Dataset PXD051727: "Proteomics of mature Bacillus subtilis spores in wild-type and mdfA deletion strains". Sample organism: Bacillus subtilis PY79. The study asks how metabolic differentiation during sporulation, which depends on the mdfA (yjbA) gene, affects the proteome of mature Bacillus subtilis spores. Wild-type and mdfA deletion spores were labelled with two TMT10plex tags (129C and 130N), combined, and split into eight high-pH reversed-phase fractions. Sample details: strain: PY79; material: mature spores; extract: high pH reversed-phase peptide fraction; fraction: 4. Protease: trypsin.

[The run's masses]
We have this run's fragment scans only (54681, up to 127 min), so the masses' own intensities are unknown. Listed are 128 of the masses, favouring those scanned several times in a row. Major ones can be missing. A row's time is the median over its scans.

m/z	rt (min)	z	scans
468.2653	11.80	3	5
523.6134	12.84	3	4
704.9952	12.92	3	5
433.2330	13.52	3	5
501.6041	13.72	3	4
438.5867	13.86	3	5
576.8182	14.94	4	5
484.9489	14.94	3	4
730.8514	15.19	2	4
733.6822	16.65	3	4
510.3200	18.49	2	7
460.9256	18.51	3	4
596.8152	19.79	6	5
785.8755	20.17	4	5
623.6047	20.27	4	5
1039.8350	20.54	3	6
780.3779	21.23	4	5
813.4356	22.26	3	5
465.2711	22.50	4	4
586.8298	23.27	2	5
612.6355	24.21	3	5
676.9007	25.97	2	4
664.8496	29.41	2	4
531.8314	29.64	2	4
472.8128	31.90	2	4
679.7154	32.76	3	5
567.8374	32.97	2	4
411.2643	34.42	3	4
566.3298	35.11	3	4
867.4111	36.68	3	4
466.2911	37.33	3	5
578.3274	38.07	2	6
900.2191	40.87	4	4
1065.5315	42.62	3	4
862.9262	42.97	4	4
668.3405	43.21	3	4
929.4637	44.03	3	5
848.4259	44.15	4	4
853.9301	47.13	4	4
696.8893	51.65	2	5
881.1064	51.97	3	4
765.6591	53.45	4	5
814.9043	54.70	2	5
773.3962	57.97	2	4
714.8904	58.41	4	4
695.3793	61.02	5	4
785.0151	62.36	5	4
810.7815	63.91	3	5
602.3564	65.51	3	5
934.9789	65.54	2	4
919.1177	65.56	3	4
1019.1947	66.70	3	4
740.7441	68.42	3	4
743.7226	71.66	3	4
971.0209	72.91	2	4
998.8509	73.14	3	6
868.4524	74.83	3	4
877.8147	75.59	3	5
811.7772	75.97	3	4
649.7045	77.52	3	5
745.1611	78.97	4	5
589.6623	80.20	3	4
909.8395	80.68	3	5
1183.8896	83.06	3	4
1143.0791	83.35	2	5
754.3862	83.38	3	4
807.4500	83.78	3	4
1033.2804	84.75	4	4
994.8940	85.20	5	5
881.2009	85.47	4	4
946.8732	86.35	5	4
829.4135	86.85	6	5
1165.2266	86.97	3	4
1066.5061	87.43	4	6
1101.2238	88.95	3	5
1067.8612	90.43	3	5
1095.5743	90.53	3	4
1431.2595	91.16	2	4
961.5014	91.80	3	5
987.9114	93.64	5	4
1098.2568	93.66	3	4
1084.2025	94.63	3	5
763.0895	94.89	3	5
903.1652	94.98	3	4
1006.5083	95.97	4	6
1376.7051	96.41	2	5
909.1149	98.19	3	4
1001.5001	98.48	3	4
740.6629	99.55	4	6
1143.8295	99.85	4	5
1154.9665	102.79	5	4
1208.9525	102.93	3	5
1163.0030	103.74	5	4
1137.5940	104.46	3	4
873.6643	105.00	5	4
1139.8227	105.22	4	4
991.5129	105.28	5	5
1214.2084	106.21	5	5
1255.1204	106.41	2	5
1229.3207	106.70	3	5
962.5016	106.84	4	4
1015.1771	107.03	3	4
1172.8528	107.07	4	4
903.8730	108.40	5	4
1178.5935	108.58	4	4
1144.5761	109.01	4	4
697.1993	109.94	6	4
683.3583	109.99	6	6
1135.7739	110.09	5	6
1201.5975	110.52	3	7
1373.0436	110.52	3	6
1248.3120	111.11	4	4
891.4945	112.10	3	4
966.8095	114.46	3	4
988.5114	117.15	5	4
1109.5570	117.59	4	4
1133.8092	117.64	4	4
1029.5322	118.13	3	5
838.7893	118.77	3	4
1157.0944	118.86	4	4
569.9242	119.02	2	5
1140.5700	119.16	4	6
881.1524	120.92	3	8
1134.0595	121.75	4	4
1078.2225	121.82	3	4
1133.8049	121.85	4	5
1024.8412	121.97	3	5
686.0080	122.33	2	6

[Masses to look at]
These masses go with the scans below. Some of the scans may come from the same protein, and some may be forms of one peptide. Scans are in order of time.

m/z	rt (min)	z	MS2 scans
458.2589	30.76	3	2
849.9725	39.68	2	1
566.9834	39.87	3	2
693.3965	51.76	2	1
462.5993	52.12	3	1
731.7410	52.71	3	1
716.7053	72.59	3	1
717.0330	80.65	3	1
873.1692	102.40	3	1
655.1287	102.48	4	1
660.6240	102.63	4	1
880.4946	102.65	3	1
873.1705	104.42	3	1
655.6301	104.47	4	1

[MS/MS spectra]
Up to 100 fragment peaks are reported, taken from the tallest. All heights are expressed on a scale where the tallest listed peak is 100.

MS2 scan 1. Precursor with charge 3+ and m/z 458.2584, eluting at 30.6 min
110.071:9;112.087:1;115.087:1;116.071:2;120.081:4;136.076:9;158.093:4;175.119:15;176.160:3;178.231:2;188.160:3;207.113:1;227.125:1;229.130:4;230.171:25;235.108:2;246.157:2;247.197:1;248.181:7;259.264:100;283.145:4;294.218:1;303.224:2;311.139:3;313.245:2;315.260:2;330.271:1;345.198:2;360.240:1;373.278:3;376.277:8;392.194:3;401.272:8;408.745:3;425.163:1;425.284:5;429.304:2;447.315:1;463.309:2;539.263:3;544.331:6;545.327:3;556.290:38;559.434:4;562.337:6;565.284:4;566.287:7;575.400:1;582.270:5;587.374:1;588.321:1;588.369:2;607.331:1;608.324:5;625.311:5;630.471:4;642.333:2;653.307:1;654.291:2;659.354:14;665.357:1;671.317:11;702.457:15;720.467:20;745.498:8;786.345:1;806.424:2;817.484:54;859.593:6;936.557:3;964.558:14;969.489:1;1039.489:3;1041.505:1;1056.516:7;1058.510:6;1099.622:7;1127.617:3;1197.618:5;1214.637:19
Sequences that fit:
* [TMT6plex]-K[TMT6plex]DN[Deamidated]FYAR: confident
Labelled peaks: 112.087 immonium R-NH3, 120.081 immonium F, 136.076 immonium Y, 158.093 y1-NH3, 175.119 y1, 229.130 y2-NH3, 230.171 cleaved tag, 246.157 y2, 294.218 b1++, 392.194 y3-NH3, 539.263 y4-NH3, 556.290 y4, 559.434 a1, 654.291 y5-NH3, 671.317 y5, 702.457 b2, 786.345 y6, 817.484 b3, 936.557 a4, 964.558 b4, 1099.622 a5, 1127.617 b5

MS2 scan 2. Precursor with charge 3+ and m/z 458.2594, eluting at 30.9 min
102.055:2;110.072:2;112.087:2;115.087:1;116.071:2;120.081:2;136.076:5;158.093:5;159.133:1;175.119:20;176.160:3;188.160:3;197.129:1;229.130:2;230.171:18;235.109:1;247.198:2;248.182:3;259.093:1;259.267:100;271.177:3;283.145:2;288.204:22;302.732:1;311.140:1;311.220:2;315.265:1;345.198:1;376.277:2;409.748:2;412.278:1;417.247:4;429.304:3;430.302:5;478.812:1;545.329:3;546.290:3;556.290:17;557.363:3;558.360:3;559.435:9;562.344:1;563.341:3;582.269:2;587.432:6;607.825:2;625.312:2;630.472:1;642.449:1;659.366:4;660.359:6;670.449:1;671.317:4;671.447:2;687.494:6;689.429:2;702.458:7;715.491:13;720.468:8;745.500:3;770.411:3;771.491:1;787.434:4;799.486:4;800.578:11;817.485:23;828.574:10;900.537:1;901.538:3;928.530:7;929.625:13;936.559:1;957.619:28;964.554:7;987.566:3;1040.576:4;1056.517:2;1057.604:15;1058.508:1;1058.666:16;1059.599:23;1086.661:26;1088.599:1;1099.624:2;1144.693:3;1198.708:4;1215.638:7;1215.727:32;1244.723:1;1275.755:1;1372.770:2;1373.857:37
Same precursor as scan 1 and at about the same time. Shared peaks include that scan's b2, b3, b4, y1, y4 and y5.
Sequences that fit:
* [TMT6plex]-K[TMT6plex]DN[Deamidated]FYAR: confident
Labelled peaks: 112.087 immonium R-NH3, 120.081 immonium F, 136.076 immonium Y, 158.093 y1-NH3, 175.119 y1, 229.130 y2-NH3, 230.171 cleaved tag, 556.290 y4, 559.435 a1, 587.432 b1, 671.317 y5, 702.458 b2, 817.485 b3, 936.559 a4, 964.554 b4, 1372.770 precursor

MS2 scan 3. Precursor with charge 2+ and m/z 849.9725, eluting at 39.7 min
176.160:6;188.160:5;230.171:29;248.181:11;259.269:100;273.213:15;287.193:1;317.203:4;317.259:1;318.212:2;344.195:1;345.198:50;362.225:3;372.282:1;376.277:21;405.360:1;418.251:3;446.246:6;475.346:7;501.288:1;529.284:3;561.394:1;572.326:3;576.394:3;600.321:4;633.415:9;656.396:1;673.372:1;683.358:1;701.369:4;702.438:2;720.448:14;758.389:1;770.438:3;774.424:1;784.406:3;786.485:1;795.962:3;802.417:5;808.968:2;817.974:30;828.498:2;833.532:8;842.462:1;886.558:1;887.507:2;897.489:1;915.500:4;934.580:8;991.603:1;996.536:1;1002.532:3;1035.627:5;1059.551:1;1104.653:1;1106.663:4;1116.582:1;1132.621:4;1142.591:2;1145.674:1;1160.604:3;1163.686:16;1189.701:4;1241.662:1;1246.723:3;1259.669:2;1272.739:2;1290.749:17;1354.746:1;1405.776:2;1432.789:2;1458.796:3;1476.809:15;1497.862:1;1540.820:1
Sequences that fit:
* [TMT6plex]-N[Deamidated]TM[Oxidation]ATTLSGTVK[TMT6plex]: confident
Labelled peaks: 230.171 cleaved tag, 317.203 a1, 345.198 b1, 376.277 y1, 418.251 a2, 446.246 b2, 475.346 y2, 529.284 b3-CH4SO, 576.394 y3, 600.321 b4-CH4SO, 633.415 y4, 701.369 b5-CH4SO, 702.438 y5-H2O, 720.448 y5, 802.417 b6-CH4SO, 817.974 precursor-CH4SO++, 833.532 y6, 915.500 b7-CH4SO, 934.580 y7, 1002.532 b8-CH4SO, 1035.627 y8, 1059.551 b9-CH4SO, 1106.663 y9, 1160.604 b10-CH4SO, 1189.701 y10-CH4SO, 1259.669 b11-CH4SO, 1290.749 y11-CH4SO, 1354.746 y11

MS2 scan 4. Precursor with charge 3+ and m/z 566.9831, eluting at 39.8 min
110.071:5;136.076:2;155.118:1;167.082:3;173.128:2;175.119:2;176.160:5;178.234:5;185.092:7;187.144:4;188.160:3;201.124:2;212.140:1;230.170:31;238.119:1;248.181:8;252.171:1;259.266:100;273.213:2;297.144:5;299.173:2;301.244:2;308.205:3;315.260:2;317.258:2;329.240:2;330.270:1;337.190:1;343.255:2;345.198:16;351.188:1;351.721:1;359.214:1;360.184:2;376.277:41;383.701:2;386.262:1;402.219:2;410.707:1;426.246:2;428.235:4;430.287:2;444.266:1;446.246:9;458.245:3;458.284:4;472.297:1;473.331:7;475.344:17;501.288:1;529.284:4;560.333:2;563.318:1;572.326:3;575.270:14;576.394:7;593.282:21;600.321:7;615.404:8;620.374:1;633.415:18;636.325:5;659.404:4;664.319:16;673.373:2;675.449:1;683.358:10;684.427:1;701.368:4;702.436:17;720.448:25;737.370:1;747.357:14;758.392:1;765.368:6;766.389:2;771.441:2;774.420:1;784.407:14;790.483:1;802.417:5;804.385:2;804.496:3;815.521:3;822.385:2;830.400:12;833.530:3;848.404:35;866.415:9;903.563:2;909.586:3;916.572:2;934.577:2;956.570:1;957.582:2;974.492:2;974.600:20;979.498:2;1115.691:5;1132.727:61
The same neutral mass as scan 3, in a different charge state and at about the same time. Shared peaks include scan 3's b2, y1, y2, y3, y4, y5, y6 and y7.
Sequences that fit:
* [TMT6plex]-N[Deamidated]TM[Oxidation]ATTLSGTVK[TMT6plex]: confident
Labelled peaks: 173.128 internal LS-CO, 201.124 internal LS, 230.170 cleaved tag, 308.205 y4-H2O++, 345.198 b1, 351.721 y5-H2O++, 376.277 y1, 428.235 b2-H2O, 446.246 b2, 475.344 y2, 529.284 b3-CH4SO, 575.270 b3-H2O, 576.394 y3, 593.282 b3, 600.321 b4-CH4SO, 615.404 y4-H2O, 633.415 y4, 636.325 a4, 664.319 b4, 701.368 b5-CH4SO, 702.436 y5-H2O, 720.448 y5, 737.370 a5, 747.357 b5-H2O, 765.368 b5, 802.417 b6-CH4SO, 815.521 y6-H2O, 833.530 y6, 848.404 b6-H2O, 866.415 b6, 916.572 y7-H2O, 934.577 y7, 979.498 b7

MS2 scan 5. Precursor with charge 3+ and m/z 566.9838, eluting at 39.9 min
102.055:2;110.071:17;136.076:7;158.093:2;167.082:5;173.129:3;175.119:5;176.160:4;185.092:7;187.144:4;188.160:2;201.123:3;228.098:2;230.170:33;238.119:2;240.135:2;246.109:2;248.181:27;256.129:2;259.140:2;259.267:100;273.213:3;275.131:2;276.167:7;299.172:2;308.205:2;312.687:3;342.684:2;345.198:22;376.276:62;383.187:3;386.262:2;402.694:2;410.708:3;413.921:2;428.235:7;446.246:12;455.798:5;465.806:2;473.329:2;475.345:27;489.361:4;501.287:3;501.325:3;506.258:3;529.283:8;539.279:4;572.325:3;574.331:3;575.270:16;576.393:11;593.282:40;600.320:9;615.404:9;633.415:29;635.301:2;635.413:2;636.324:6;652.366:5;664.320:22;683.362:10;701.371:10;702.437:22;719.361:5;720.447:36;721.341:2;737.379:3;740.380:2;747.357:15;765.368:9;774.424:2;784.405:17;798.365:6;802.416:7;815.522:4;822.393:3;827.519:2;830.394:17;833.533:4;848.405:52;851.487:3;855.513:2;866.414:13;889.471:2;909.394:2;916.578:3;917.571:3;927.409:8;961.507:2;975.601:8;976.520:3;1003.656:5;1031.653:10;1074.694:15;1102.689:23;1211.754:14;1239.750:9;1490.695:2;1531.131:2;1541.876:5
The same neutral mass as scan 3, at another charge and at about the same time. Shared peaks include scan 3's b1, b2, y1, y2, y3, y4, y5 and y6.
Sequences that fit:
* [TMT6plex]-N[Deamidated]TM[Oxidation]ATTLSGTVK[TMT6plex]: confident
Labelled peaks: 173.129 internal LS-CO, 201.123 internal LS, 228.098 internal SGT-H2O, 230.170 cleaved tag, 246.109 internal SGT, 308.205 y4-H2O++, 345.198 b1, 376.276 y1, 428.235 b2-H2O, 446.246 b2, 475.345 y2, 529.283 b3-CH4SO, 575.270 b3-H2O, 576.393 y3, 593.282 b3, 600.320 b4-CH4SO, 615.404 y4-H2O, 633.415 y4, 636.324 a4, 664.320 b4, 701.371 b5-CH4SO, 702.437 y5-H2O, 720.447 y5, 747.357 b5-H2O, 765.368 b5, 802.416 b6-CH4SO, 815.522 y6-H2O, 833.533 y6, 848.405 b6-H2O, 866.414 b6

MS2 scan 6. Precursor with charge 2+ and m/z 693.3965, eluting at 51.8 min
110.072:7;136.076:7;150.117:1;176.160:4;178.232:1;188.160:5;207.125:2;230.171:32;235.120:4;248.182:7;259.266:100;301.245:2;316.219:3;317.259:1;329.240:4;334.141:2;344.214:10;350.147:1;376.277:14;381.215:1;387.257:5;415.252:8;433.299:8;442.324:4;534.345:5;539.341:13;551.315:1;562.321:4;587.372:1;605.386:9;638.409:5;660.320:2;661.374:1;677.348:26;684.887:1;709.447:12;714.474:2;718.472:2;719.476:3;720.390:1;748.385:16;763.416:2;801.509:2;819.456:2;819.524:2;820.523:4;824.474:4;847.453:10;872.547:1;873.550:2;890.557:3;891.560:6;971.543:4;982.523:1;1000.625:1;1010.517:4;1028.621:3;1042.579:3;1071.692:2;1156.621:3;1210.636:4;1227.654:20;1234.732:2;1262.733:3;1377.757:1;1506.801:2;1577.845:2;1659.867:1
Sequences that fit:
* [TMT6plex]-NAFDAVYK[TMT6plex]: confident
Labelled peaks: 136.076 immonium Y, 230.171 cleaved tag, 316.219 a1, 334.141 internal AFD, 344.214 b1, 376.277 y1, 387.257 a2, 415.252 b2, 539.341 y2, 562.321 b3, 638.409 y3, 660.320 b4-NH3, 677.348 b4, 684.887 precursor-NH3++, 709.447 y4, 720.390 a5, 748.385 b5, 819.456 a6, 824.474 y5, 847.453 b6, 971.543 y6, 982.523 a7, 1010.517 b7, 1042.579 y7

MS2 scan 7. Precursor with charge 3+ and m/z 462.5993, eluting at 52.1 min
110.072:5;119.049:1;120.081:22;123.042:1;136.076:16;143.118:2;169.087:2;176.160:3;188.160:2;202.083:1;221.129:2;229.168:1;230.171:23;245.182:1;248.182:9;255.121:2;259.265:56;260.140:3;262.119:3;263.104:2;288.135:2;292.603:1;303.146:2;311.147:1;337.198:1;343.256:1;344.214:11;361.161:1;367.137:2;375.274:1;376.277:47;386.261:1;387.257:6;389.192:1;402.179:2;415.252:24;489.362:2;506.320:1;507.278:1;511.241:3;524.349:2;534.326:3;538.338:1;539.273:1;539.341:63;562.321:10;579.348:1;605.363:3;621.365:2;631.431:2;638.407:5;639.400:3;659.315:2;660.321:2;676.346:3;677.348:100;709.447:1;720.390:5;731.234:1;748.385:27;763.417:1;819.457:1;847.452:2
Same neutral mass as scan 6, in a different charge state and at about the same time. The peaks in common include that scan's b3, b4, b5, b6, y1, y2, y3 and y4.
Sequences that fit:
* [TMT6plex]-NAFDAVYK[TMT6plex]: confident
Labelled peaks: 120.081 immonium F, 136.076 immonium Y, 230.171 cleaved tag, 263.104 internal FD, 344.214 b1, 376.277 y1, 387.257 a2, 415.252 b2, 534.326 a3, 539.341 y2, 562.321 b3, 638.407 y3, 660.321 b4-NH3, 677.348 b4, 709.447 y4, 720.390 a5, 748.385 b5, 819.457 a6, 847.452 b6

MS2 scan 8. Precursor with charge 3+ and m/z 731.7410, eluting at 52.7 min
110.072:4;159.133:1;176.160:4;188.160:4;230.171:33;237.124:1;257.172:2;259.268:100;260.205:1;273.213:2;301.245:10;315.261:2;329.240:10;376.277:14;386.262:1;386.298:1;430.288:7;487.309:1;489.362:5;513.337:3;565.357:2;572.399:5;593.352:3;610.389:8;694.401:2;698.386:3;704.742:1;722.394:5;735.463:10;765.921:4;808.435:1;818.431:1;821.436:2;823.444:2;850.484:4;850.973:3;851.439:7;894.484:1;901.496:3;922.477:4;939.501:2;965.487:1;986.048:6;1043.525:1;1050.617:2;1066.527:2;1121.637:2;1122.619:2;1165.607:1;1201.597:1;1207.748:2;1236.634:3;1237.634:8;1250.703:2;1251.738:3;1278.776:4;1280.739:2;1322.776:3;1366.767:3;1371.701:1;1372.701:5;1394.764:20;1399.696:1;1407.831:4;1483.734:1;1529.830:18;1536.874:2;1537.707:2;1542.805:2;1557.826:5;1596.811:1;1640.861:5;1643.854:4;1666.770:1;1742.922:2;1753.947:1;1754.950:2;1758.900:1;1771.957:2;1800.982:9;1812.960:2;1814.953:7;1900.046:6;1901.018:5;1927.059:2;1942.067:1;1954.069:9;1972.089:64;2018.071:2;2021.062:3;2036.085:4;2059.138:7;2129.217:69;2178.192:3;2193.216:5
Sequences that fit:
* [TMT6plex]-VTYEEAK[TMT6plex]DYM[Oxidation]LK[TMT6plex]: confident
Labelled peaks: 230.171 cleaved tag, 301.245 a1, 329.240 b1, 376.277 y1, 430.288 b2, 489.362 y2, 565.357 a3, 572.399 y3-CH4SO, 593.352 b3, 694.401 a4, 722.394 b4, 735.463 y4-CH4SO, 823.444 a5, 851.439 b5, 894.484 a6, 922.477 b6, 1207.748 y6-CH4SO, 1366.767 a8, 1394.764 b8, 1407.831 y8-CH4SO, 1529.830 a9, 1536.874 y9-CH4SO, 1557.826 b9, 1640.861 b10-CH4SO, 1753.947 b11-CH4SO, 1754.950 b11-CH4SO M+1, 1800.982 y11-CH4SO, 2193.216 precursor

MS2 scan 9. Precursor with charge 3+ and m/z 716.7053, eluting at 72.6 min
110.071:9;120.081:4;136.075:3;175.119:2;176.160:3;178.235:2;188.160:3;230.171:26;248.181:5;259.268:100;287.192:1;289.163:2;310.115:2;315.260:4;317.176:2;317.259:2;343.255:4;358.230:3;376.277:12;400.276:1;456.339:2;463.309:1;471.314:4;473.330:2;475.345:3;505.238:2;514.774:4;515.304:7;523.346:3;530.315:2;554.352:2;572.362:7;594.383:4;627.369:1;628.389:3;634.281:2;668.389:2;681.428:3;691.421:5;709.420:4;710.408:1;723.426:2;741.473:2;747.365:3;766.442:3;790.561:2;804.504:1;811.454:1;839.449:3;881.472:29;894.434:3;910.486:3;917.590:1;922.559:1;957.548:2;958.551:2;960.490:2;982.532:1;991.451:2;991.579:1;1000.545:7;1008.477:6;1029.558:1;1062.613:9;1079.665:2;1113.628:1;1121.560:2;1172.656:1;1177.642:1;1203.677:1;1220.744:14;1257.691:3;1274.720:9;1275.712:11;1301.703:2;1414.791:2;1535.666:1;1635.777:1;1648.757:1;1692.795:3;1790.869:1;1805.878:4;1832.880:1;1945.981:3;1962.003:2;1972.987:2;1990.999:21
Sequences that fit:
* [TMT6plex]-QITHGNFINFLESENR: confident
Labelled peaks: 110.071 immonium H, 120.081 immonium F, 175.119 y1, 230.171 cleaved tag, 289.163 y2, 358.230 b1, 471.314 b2, 505.238 y4, 554.352 b3-H2O, 572.362 b3, 634.281 y5, 681.428 a4, 709.420 b4, 747.365 y6, 766.442 b5, 894.434 y7, 991.451 y8-NH3, 1008.477 y8, 1121.560 y9

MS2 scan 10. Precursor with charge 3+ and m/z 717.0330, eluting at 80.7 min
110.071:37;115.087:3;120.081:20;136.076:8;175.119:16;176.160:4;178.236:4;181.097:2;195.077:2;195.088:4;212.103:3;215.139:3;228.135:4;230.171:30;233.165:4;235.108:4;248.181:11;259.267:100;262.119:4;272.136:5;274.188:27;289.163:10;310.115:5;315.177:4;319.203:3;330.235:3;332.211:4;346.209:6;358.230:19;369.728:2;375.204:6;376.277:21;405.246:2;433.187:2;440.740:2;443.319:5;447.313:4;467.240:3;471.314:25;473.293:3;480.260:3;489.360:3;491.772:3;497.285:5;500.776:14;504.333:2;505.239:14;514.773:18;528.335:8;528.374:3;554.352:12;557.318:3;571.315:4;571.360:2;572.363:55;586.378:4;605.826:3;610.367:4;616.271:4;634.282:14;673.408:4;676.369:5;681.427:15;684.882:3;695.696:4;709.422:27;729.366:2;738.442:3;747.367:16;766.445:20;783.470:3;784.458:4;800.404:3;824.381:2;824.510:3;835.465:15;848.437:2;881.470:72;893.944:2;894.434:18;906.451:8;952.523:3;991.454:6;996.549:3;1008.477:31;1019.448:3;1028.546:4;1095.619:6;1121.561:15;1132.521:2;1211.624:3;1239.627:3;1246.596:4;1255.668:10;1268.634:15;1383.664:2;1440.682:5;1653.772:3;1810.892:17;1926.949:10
Relative to scan 9, the neutral mass is about 0.98 Da heavier. Recurring here: scan 9's y1, y2, y4, y5, y6, y7, y8 and y9.
Sequences that fit:
* [TMT6plex]-QITHGN[Deamidated]FINFLESENR: confident
Labelled peaks: 110.071 immonium H, 120.081 immonium F, 175.119 y1, 195.088 internal HG, 215.139 internal IT, 228.135 internal IN, 230.171 cleaved tag, 262.119 internal NF, 272.136 y2-NH3, 289.163 y2, 310.115 internal HGN[Deamidated], 330.235 a1, 346.209 b4-H2O++, 358.230 b1, 375.204 internal FIN, 443.319 a2, 471.314 b2, 505.239 y4, 514.773 b7++, 554.352 b3-H2O, 571.315 b8++, 572.363 b3, 616.271 y5-H2O, 634.282 y5, 681.427 a4, 709.422 b4, 747.367 y6, 766.445 b5, 881.470 b6, 894.434 y7, 991.454 y8-NH3, 1008.477 y8, 1028.546 b7, 1121.561 y9, 1255.668 b9, 1268.634 y10, 1383.664 y11, 1440.682 y12

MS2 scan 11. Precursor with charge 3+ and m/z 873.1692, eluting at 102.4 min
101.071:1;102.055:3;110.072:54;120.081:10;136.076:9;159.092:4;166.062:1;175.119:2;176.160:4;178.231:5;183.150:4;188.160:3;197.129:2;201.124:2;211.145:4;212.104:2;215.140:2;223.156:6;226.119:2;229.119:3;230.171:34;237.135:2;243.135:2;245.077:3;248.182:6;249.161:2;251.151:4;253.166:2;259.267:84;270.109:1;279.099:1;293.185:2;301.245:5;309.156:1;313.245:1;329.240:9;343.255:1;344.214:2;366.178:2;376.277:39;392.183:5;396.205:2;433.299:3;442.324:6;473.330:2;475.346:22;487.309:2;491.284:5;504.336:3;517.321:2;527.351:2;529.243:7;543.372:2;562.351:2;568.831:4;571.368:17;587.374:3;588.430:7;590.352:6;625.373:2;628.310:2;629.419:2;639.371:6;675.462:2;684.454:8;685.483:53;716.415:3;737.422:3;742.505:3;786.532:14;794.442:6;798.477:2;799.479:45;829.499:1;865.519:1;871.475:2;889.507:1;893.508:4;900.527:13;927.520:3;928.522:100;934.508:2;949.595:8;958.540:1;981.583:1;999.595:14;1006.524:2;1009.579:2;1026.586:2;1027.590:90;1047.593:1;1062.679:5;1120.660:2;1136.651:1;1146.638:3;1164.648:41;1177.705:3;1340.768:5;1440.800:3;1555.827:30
Sequences that fit:
* [TMT6plex]-VLELDEVHIYDLYTPLVK[TMT6plex]: confident
Labelled peaks: 102.055 immonium E, 110.072 immonium H, 136.076 immonium Y, 183.150 internal PL-CO, 201.124 internal LD-CO, 211.145 internal PL, 215.140 internal LE-CO, 223.156 internal HI-CO, 229.119 internal LD, 230.171 cleaved tag, 237.135 internal VH, 243.135 internal LE, 245.077 internal DE, 251.151 internal HI, 279.099 internal YD, 301.245 a1, 329.240 b1, 366.178 internal EVH, 376.277 y1, 392.183 internal IYD, 442.324 b2, 475.346 y2, 529.243 internal HIYD, 543.372 a3, 571.368 b3, 588.430 y3, 639.371 b9++, 684.454 b4, 685.483 y4, 786.532 y5, 799.479 b5, 900.527 a6, 928.522 b6, 949.595 y6, 999.595 a7, 1009.579 b7-H2O, 1027.590 b7, 1062.679 y7, 1136.651 a8, 1146.638 b8-H2O, 1164.648 b8, 1177.705 y8, 1340.768 y9, 1440.800 b10, 1555.827 b11

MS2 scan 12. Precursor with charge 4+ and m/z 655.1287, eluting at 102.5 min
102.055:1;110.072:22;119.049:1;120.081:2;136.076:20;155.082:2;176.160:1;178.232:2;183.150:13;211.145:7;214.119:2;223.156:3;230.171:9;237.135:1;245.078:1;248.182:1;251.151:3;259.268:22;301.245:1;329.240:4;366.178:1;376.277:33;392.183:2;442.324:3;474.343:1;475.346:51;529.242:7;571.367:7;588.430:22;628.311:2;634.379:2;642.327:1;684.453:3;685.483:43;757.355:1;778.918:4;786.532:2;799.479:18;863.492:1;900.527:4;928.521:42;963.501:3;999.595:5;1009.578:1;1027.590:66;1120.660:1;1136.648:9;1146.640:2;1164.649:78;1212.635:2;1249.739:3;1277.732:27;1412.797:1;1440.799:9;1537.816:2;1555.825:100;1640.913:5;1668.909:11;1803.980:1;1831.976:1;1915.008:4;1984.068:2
The same neutral mass as scan 11, at another charge and at about the same time. Recurring here: scan 11's b8, b10, b11, y1, y2, y3, y4 and y5.
Sequences that fit:
* [TMT6plex]-VLELDEVHIYDLYTPLVK[TMT6plex]: confident
Labelled peaks: 102.055 immonium E, 110.072 immonium H, 136.076 immonium Y, 183.150 internal PL-CO, 211.145 internal PL, 223.156 internal HI-CO, 230.171 cleaved tag, 237.135 internal VH, 245.078 internal DE, 251.151 internal HI, 301.245 a1, 329.240 b1, 366.178 internal EVH, 376.277 y1, 392.183 internal IYD, 442.324 b2, 475.346 y2, 529.242 internal HIYD, 571.367 b3, 588.430 y3, 684.453 b4, 685.483 y4, 786.532 y5, 799.479 b5, 900.527 a6, 928.521 b6, 999.595 a7, 1009.578 b7-H2O, 1027.590 b7, 1136.648 a8, 1146.640 b8-H2O, 1164.649 b8, 1249.739 a9, 1277.732 b9, 1412.797 a10, 1440.799 b10, 1537.816 b11-H2O, 1555.825 b11, 1640.913 a12, 1668.909 b12, 1803.980 a13, 1831.976 b13, 1915.008 b14-H2O

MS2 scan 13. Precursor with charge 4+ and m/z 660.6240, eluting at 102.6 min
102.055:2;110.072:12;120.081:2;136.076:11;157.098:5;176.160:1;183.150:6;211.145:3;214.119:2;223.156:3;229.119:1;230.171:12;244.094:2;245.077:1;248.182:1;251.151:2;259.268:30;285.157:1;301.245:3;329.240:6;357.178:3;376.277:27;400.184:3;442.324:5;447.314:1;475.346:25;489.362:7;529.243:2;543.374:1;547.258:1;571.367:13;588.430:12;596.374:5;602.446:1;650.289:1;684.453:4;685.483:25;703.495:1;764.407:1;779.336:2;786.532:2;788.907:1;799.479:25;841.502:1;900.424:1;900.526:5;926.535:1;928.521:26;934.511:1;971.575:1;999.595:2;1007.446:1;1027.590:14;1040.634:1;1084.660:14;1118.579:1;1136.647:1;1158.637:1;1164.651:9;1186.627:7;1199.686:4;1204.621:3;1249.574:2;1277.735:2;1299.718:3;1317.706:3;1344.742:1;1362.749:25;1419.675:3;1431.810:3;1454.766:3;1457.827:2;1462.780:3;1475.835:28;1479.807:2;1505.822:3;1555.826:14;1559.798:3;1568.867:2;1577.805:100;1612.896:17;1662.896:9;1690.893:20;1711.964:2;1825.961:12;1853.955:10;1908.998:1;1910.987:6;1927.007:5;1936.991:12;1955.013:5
Against scan 11, this peptide measures about 21.98 Da heavier. The peaks in common include scan 11's b6, b7, b8, y1, y2, y3, y4 and y5. Shifted by that mass: that scan's b11 to 1577.805, y8 to 1199.686, y9 to 1362.749.
Sequences that fit:
* [TMT6plex]-VLELDEVHIYDLYTPLVK[TMT6plex] with a sodium ion in place of a proton (+21.982 Da) (unlocalised): fairly confident
Labelled peaks: 102.055 immonium E, 110.072 immonium H, 136.076 immonium Y, 183.150 internal PL-CO, 211.145 internal PL, 223.156 internal HI-CO, 229.119 internal LD, 230.171 cleaved tag, 245.077 internal DE, 251.151 internal HI, 301.245 a1, 329.240 b1, 376.277 y1, 442.324 b2, 475.346 y2, 543.374 a3, 571.367 b3, 588.430 y3, 684.453 b4, 685.483 y4, 786.532 y5, 799.479 b5, 900.526 a6, 928.521 b6, 999.595 a7, 1027.590 b7, 1136.647 a8, 1164.651 b8, 1199.686 y8, 1277.735 b9, 1344.742 y9-H2O, 1362.749 y9, 1457.827 y10-H2O, 1475.835 y10, 1559.798 b11-H2O, 1577.805 b11, 1612.896 y11, 1662.896 a12, 1690.893 b12, 1711.964 y12, 1825.961 a13, 1853.955 b13, 1927.007 a14, 1936.991 b14-H2O, 1955.013 b14

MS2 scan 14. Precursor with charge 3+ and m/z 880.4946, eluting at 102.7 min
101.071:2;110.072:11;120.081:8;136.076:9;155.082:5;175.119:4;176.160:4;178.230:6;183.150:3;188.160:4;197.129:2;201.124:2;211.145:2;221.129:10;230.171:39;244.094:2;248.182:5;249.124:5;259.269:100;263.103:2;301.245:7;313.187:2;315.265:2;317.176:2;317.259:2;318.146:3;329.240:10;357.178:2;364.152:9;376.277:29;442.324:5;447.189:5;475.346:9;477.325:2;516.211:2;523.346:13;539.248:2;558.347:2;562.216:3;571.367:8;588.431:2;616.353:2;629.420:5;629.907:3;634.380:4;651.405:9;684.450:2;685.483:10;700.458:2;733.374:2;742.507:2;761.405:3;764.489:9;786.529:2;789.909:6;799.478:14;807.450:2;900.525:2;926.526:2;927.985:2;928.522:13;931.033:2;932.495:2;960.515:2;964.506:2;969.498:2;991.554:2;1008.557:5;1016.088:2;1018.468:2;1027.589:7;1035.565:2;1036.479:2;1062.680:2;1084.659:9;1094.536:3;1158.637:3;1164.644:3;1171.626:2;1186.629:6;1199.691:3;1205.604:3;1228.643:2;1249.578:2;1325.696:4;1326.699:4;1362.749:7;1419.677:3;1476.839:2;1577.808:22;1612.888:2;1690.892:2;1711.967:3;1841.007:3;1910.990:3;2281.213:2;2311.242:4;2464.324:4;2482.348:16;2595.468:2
Same neutral mass as scan 13, in a different charge state and at about the same time. Shared peaks include that scan's y2, y3, y4, y5, y8, y9, y11 and y12.
Sequences that fit:
* [TMT6plex]-VLELDEVHIYDLYTPLVK[TMT6plex] with a sodium ion in place of a proton (+21.982 Da) (unlocalised): fairly confident
Labelled peaks: 110.072 immonium H, 136.076 immonium Y, 230.171 cleaved tag, 301.245 a1, 329.240 b1, 376.277 y1, 442.324 b2, 475.346 y2, 571.367 b3, 588.431 y3, 684.450 b4, 685.483 y4, 786.529 y5, 799.478 b5, 900.525 a6, 928.522 b6, 1027.589 b7, 1062.680 y7, 1164.644 b8, 1199.691 y8, 1362.749 y9, 1577.808 b11, 1612.888 y11, 1690.892 b12, 1711.967 y12, 1841.007 y13, 2311.242 y17

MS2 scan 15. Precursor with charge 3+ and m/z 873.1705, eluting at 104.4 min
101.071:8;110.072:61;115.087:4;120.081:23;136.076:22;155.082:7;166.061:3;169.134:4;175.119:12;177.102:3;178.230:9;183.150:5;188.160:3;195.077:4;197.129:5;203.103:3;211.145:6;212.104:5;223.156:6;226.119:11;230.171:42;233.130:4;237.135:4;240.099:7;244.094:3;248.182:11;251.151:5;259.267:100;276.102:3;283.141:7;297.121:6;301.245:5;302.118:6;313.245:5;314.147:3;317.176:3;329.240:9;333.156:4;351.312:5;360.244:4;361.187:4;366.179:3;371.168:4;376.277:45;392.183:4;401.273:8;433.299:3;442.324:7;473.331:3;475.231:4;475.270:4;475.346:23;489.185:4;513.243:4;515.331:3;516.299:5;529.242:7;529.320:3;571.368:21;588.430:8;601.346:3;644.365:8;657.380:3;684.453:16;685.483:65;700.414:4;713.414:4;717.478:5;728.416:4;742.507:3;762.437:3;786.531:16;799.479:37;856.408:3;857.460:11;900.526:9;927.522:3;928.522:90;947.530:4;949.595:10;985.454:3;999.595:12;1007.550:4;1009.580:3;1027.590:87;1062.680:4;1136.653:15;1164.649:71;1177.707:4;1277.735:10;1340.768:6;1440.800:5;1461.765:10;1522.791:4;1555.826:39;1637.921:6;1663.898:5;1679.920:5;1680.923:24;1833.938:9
Same precursor as scan 11, but 2 min later. The peaks in common include that scan's y2, y3, y4, y5, y6, y7, y8 and y9.
Sequences that fit:
* [TMT6plex]-VLELDEVHIYDLYTPLVK[TMT6plex]: confident
Labelled peaks: 110.072 immonium H, 136.076 immonium Y, 183.150 internal PL-CO, 211.145 internal PL, 223.156 internal HI-CO, 230.171 cleaved tag, 237.135 internal VH, 251.151 internal HI, 301.245 a1, 329.240 b1, 366.179 internal EVH, 376.277 y1, 392.183 internal IYD, 442.324 b2, 475.346 y2, 529.242 internal HIYD, 571.368 b3, 588.430 y3, 684.453 b4, 685.483 y4, 786.531 y5, 799.479 b5, 900.526 a6, 928.522 b6, 949.595 y6, 999.595 a7, 1009.580 b7-H2O, 1027.590 b7, 1062.680 y7, 1136.653 a8, 1164.649 b8, 1177.707 y8, 1277.735 b9, 1340.768 y9, 1440.800 b10, 1555.826 b11

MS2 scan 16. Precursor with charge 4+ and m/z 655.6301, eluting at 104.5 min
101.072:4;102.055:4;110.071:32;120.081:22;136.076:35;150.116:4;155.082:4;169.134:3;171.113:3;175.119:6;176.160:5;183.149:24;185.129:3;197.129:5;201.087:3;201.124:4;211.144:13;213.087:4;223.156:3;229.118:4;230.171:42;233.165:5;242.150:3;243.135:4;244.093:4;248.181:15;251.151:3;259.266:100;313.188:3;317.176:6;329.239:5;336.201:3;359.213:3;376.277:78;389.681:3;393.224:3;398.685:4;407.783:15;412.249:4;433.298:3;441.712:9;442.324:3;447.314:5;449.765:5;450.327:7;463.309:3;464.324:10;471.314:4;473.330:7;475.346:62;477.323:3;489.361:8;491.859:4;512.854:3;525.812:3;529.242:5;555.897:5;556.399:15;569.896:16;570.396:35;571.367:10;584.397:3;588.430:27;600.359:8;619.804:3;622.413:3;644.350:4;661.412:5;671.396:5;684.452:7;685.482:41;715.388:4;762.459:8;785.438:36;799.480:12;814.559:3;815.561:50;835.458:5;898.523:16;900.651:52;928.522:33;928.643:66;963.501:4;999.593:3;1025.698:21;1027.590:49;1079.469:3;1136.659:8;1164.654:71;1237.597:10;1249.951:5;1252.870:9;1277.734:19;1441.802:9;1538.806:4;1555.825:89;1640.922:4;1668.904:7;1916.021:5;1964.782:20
Sequences that fit:
* [TMT6plex]-VLELDEVHIYDLYTPLVK[TMT6plex] via the M+2 peak: confident
Labelled peaks: 102.055 immonium E, 110.071 immonium H, 136.076 immonium Y, 183.149 internal PL-CO, 201.124 internal LD-CO, 211.144 internal PL, 223.156 internal HI-CO, 229.118 internal LD, 230.171 cleaved tag, 243.135 internal LE, 251.151 internal HI, 329.239 b1, 376.277 y1, 442.324 b2, 475.346 y2, 529.242 internal HIYD, 571.367 b3, 588.430 y3, 684.452 b4, 685.482 y4, 799.480 b5, 928.522 b6, 999.593 a7, 1027.590 b7, 1136.659 a8, 1164.654 b8, 1277.734 b9, 1555.825 b11, 1640.922 a12, 1668.904 b12

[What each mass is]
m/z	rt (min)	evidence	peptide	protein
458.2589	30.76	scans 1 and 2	[TMT6plex]-K[TMT6plex]DN[Deamidated]FYAR	pepF
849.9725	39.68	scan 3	[TMT6plex]-N[Deamidated]TM[Oxidation]ATTLSGTVK[TMT6plex]	pepF
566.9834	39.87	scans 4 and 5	[TMT6plex]-N[Deamidated]TM[Oxidation]ATTLSGTVK[TMT6plex]	pepF
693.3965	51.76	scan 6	[TMT6plex]-NAFDAVYK[TMT6plex]	pepF
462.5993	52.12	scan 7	[TMT6plex]-NAFDAVYK[TMT6plex]	pepF
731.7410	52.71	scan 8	[TMT6plex]-VTYEEAK[TMT6plex]DYM[Oxidation]LK[TMT6plex]	pepF
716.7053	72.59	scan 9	[TMT6plex]-QITHGNFINFLESENR	pepF
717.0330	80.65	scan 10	[TMT6plex]-QITHGN[Deamidated]FINFLESENR	pepF
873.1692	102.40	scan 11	[TMT6plex]-VLELDEVHIYDLYTPLVK[TMT6plex]	pepF
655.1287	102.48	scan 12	[TMT6plex]-VLELDEVHIYDLYTPLVK[TMT6plex]	pepF
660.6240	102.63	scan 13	[TMT6plex]-VLELDEVHIYDLYTPLVK[TMT6plex] + a sodium ion in place of a proton (+21.982 Da) (site open)	pepF
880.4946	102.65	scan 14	[TMT6plex]-VLELDEVHIYDLYTPLVK[TMT6plex] plus a sodium ion in place of a proton (+21.982 Da), site not determined	pepF
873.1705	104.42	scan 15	[TMT6plex]-VLELDEVHIYDLYTPLVK[TMT6plex]	pepF
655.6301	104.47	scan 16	[TMT6plex]-VLELDEVHIYDLYTPLVK[TMT6plex] via the M+2 peak	pepF

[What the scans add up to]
- Scans 1, 2, 3, 4, 5, 6, 7, 8, 9, 10, 11, 12, 13, 14, 15 and 16: 6 peptides of Oligopeptidase PepF (pepF, O31605). These scans cover residues 262-277, 282-289, 296-314, 360-377 and 383-394 of its 670 residues.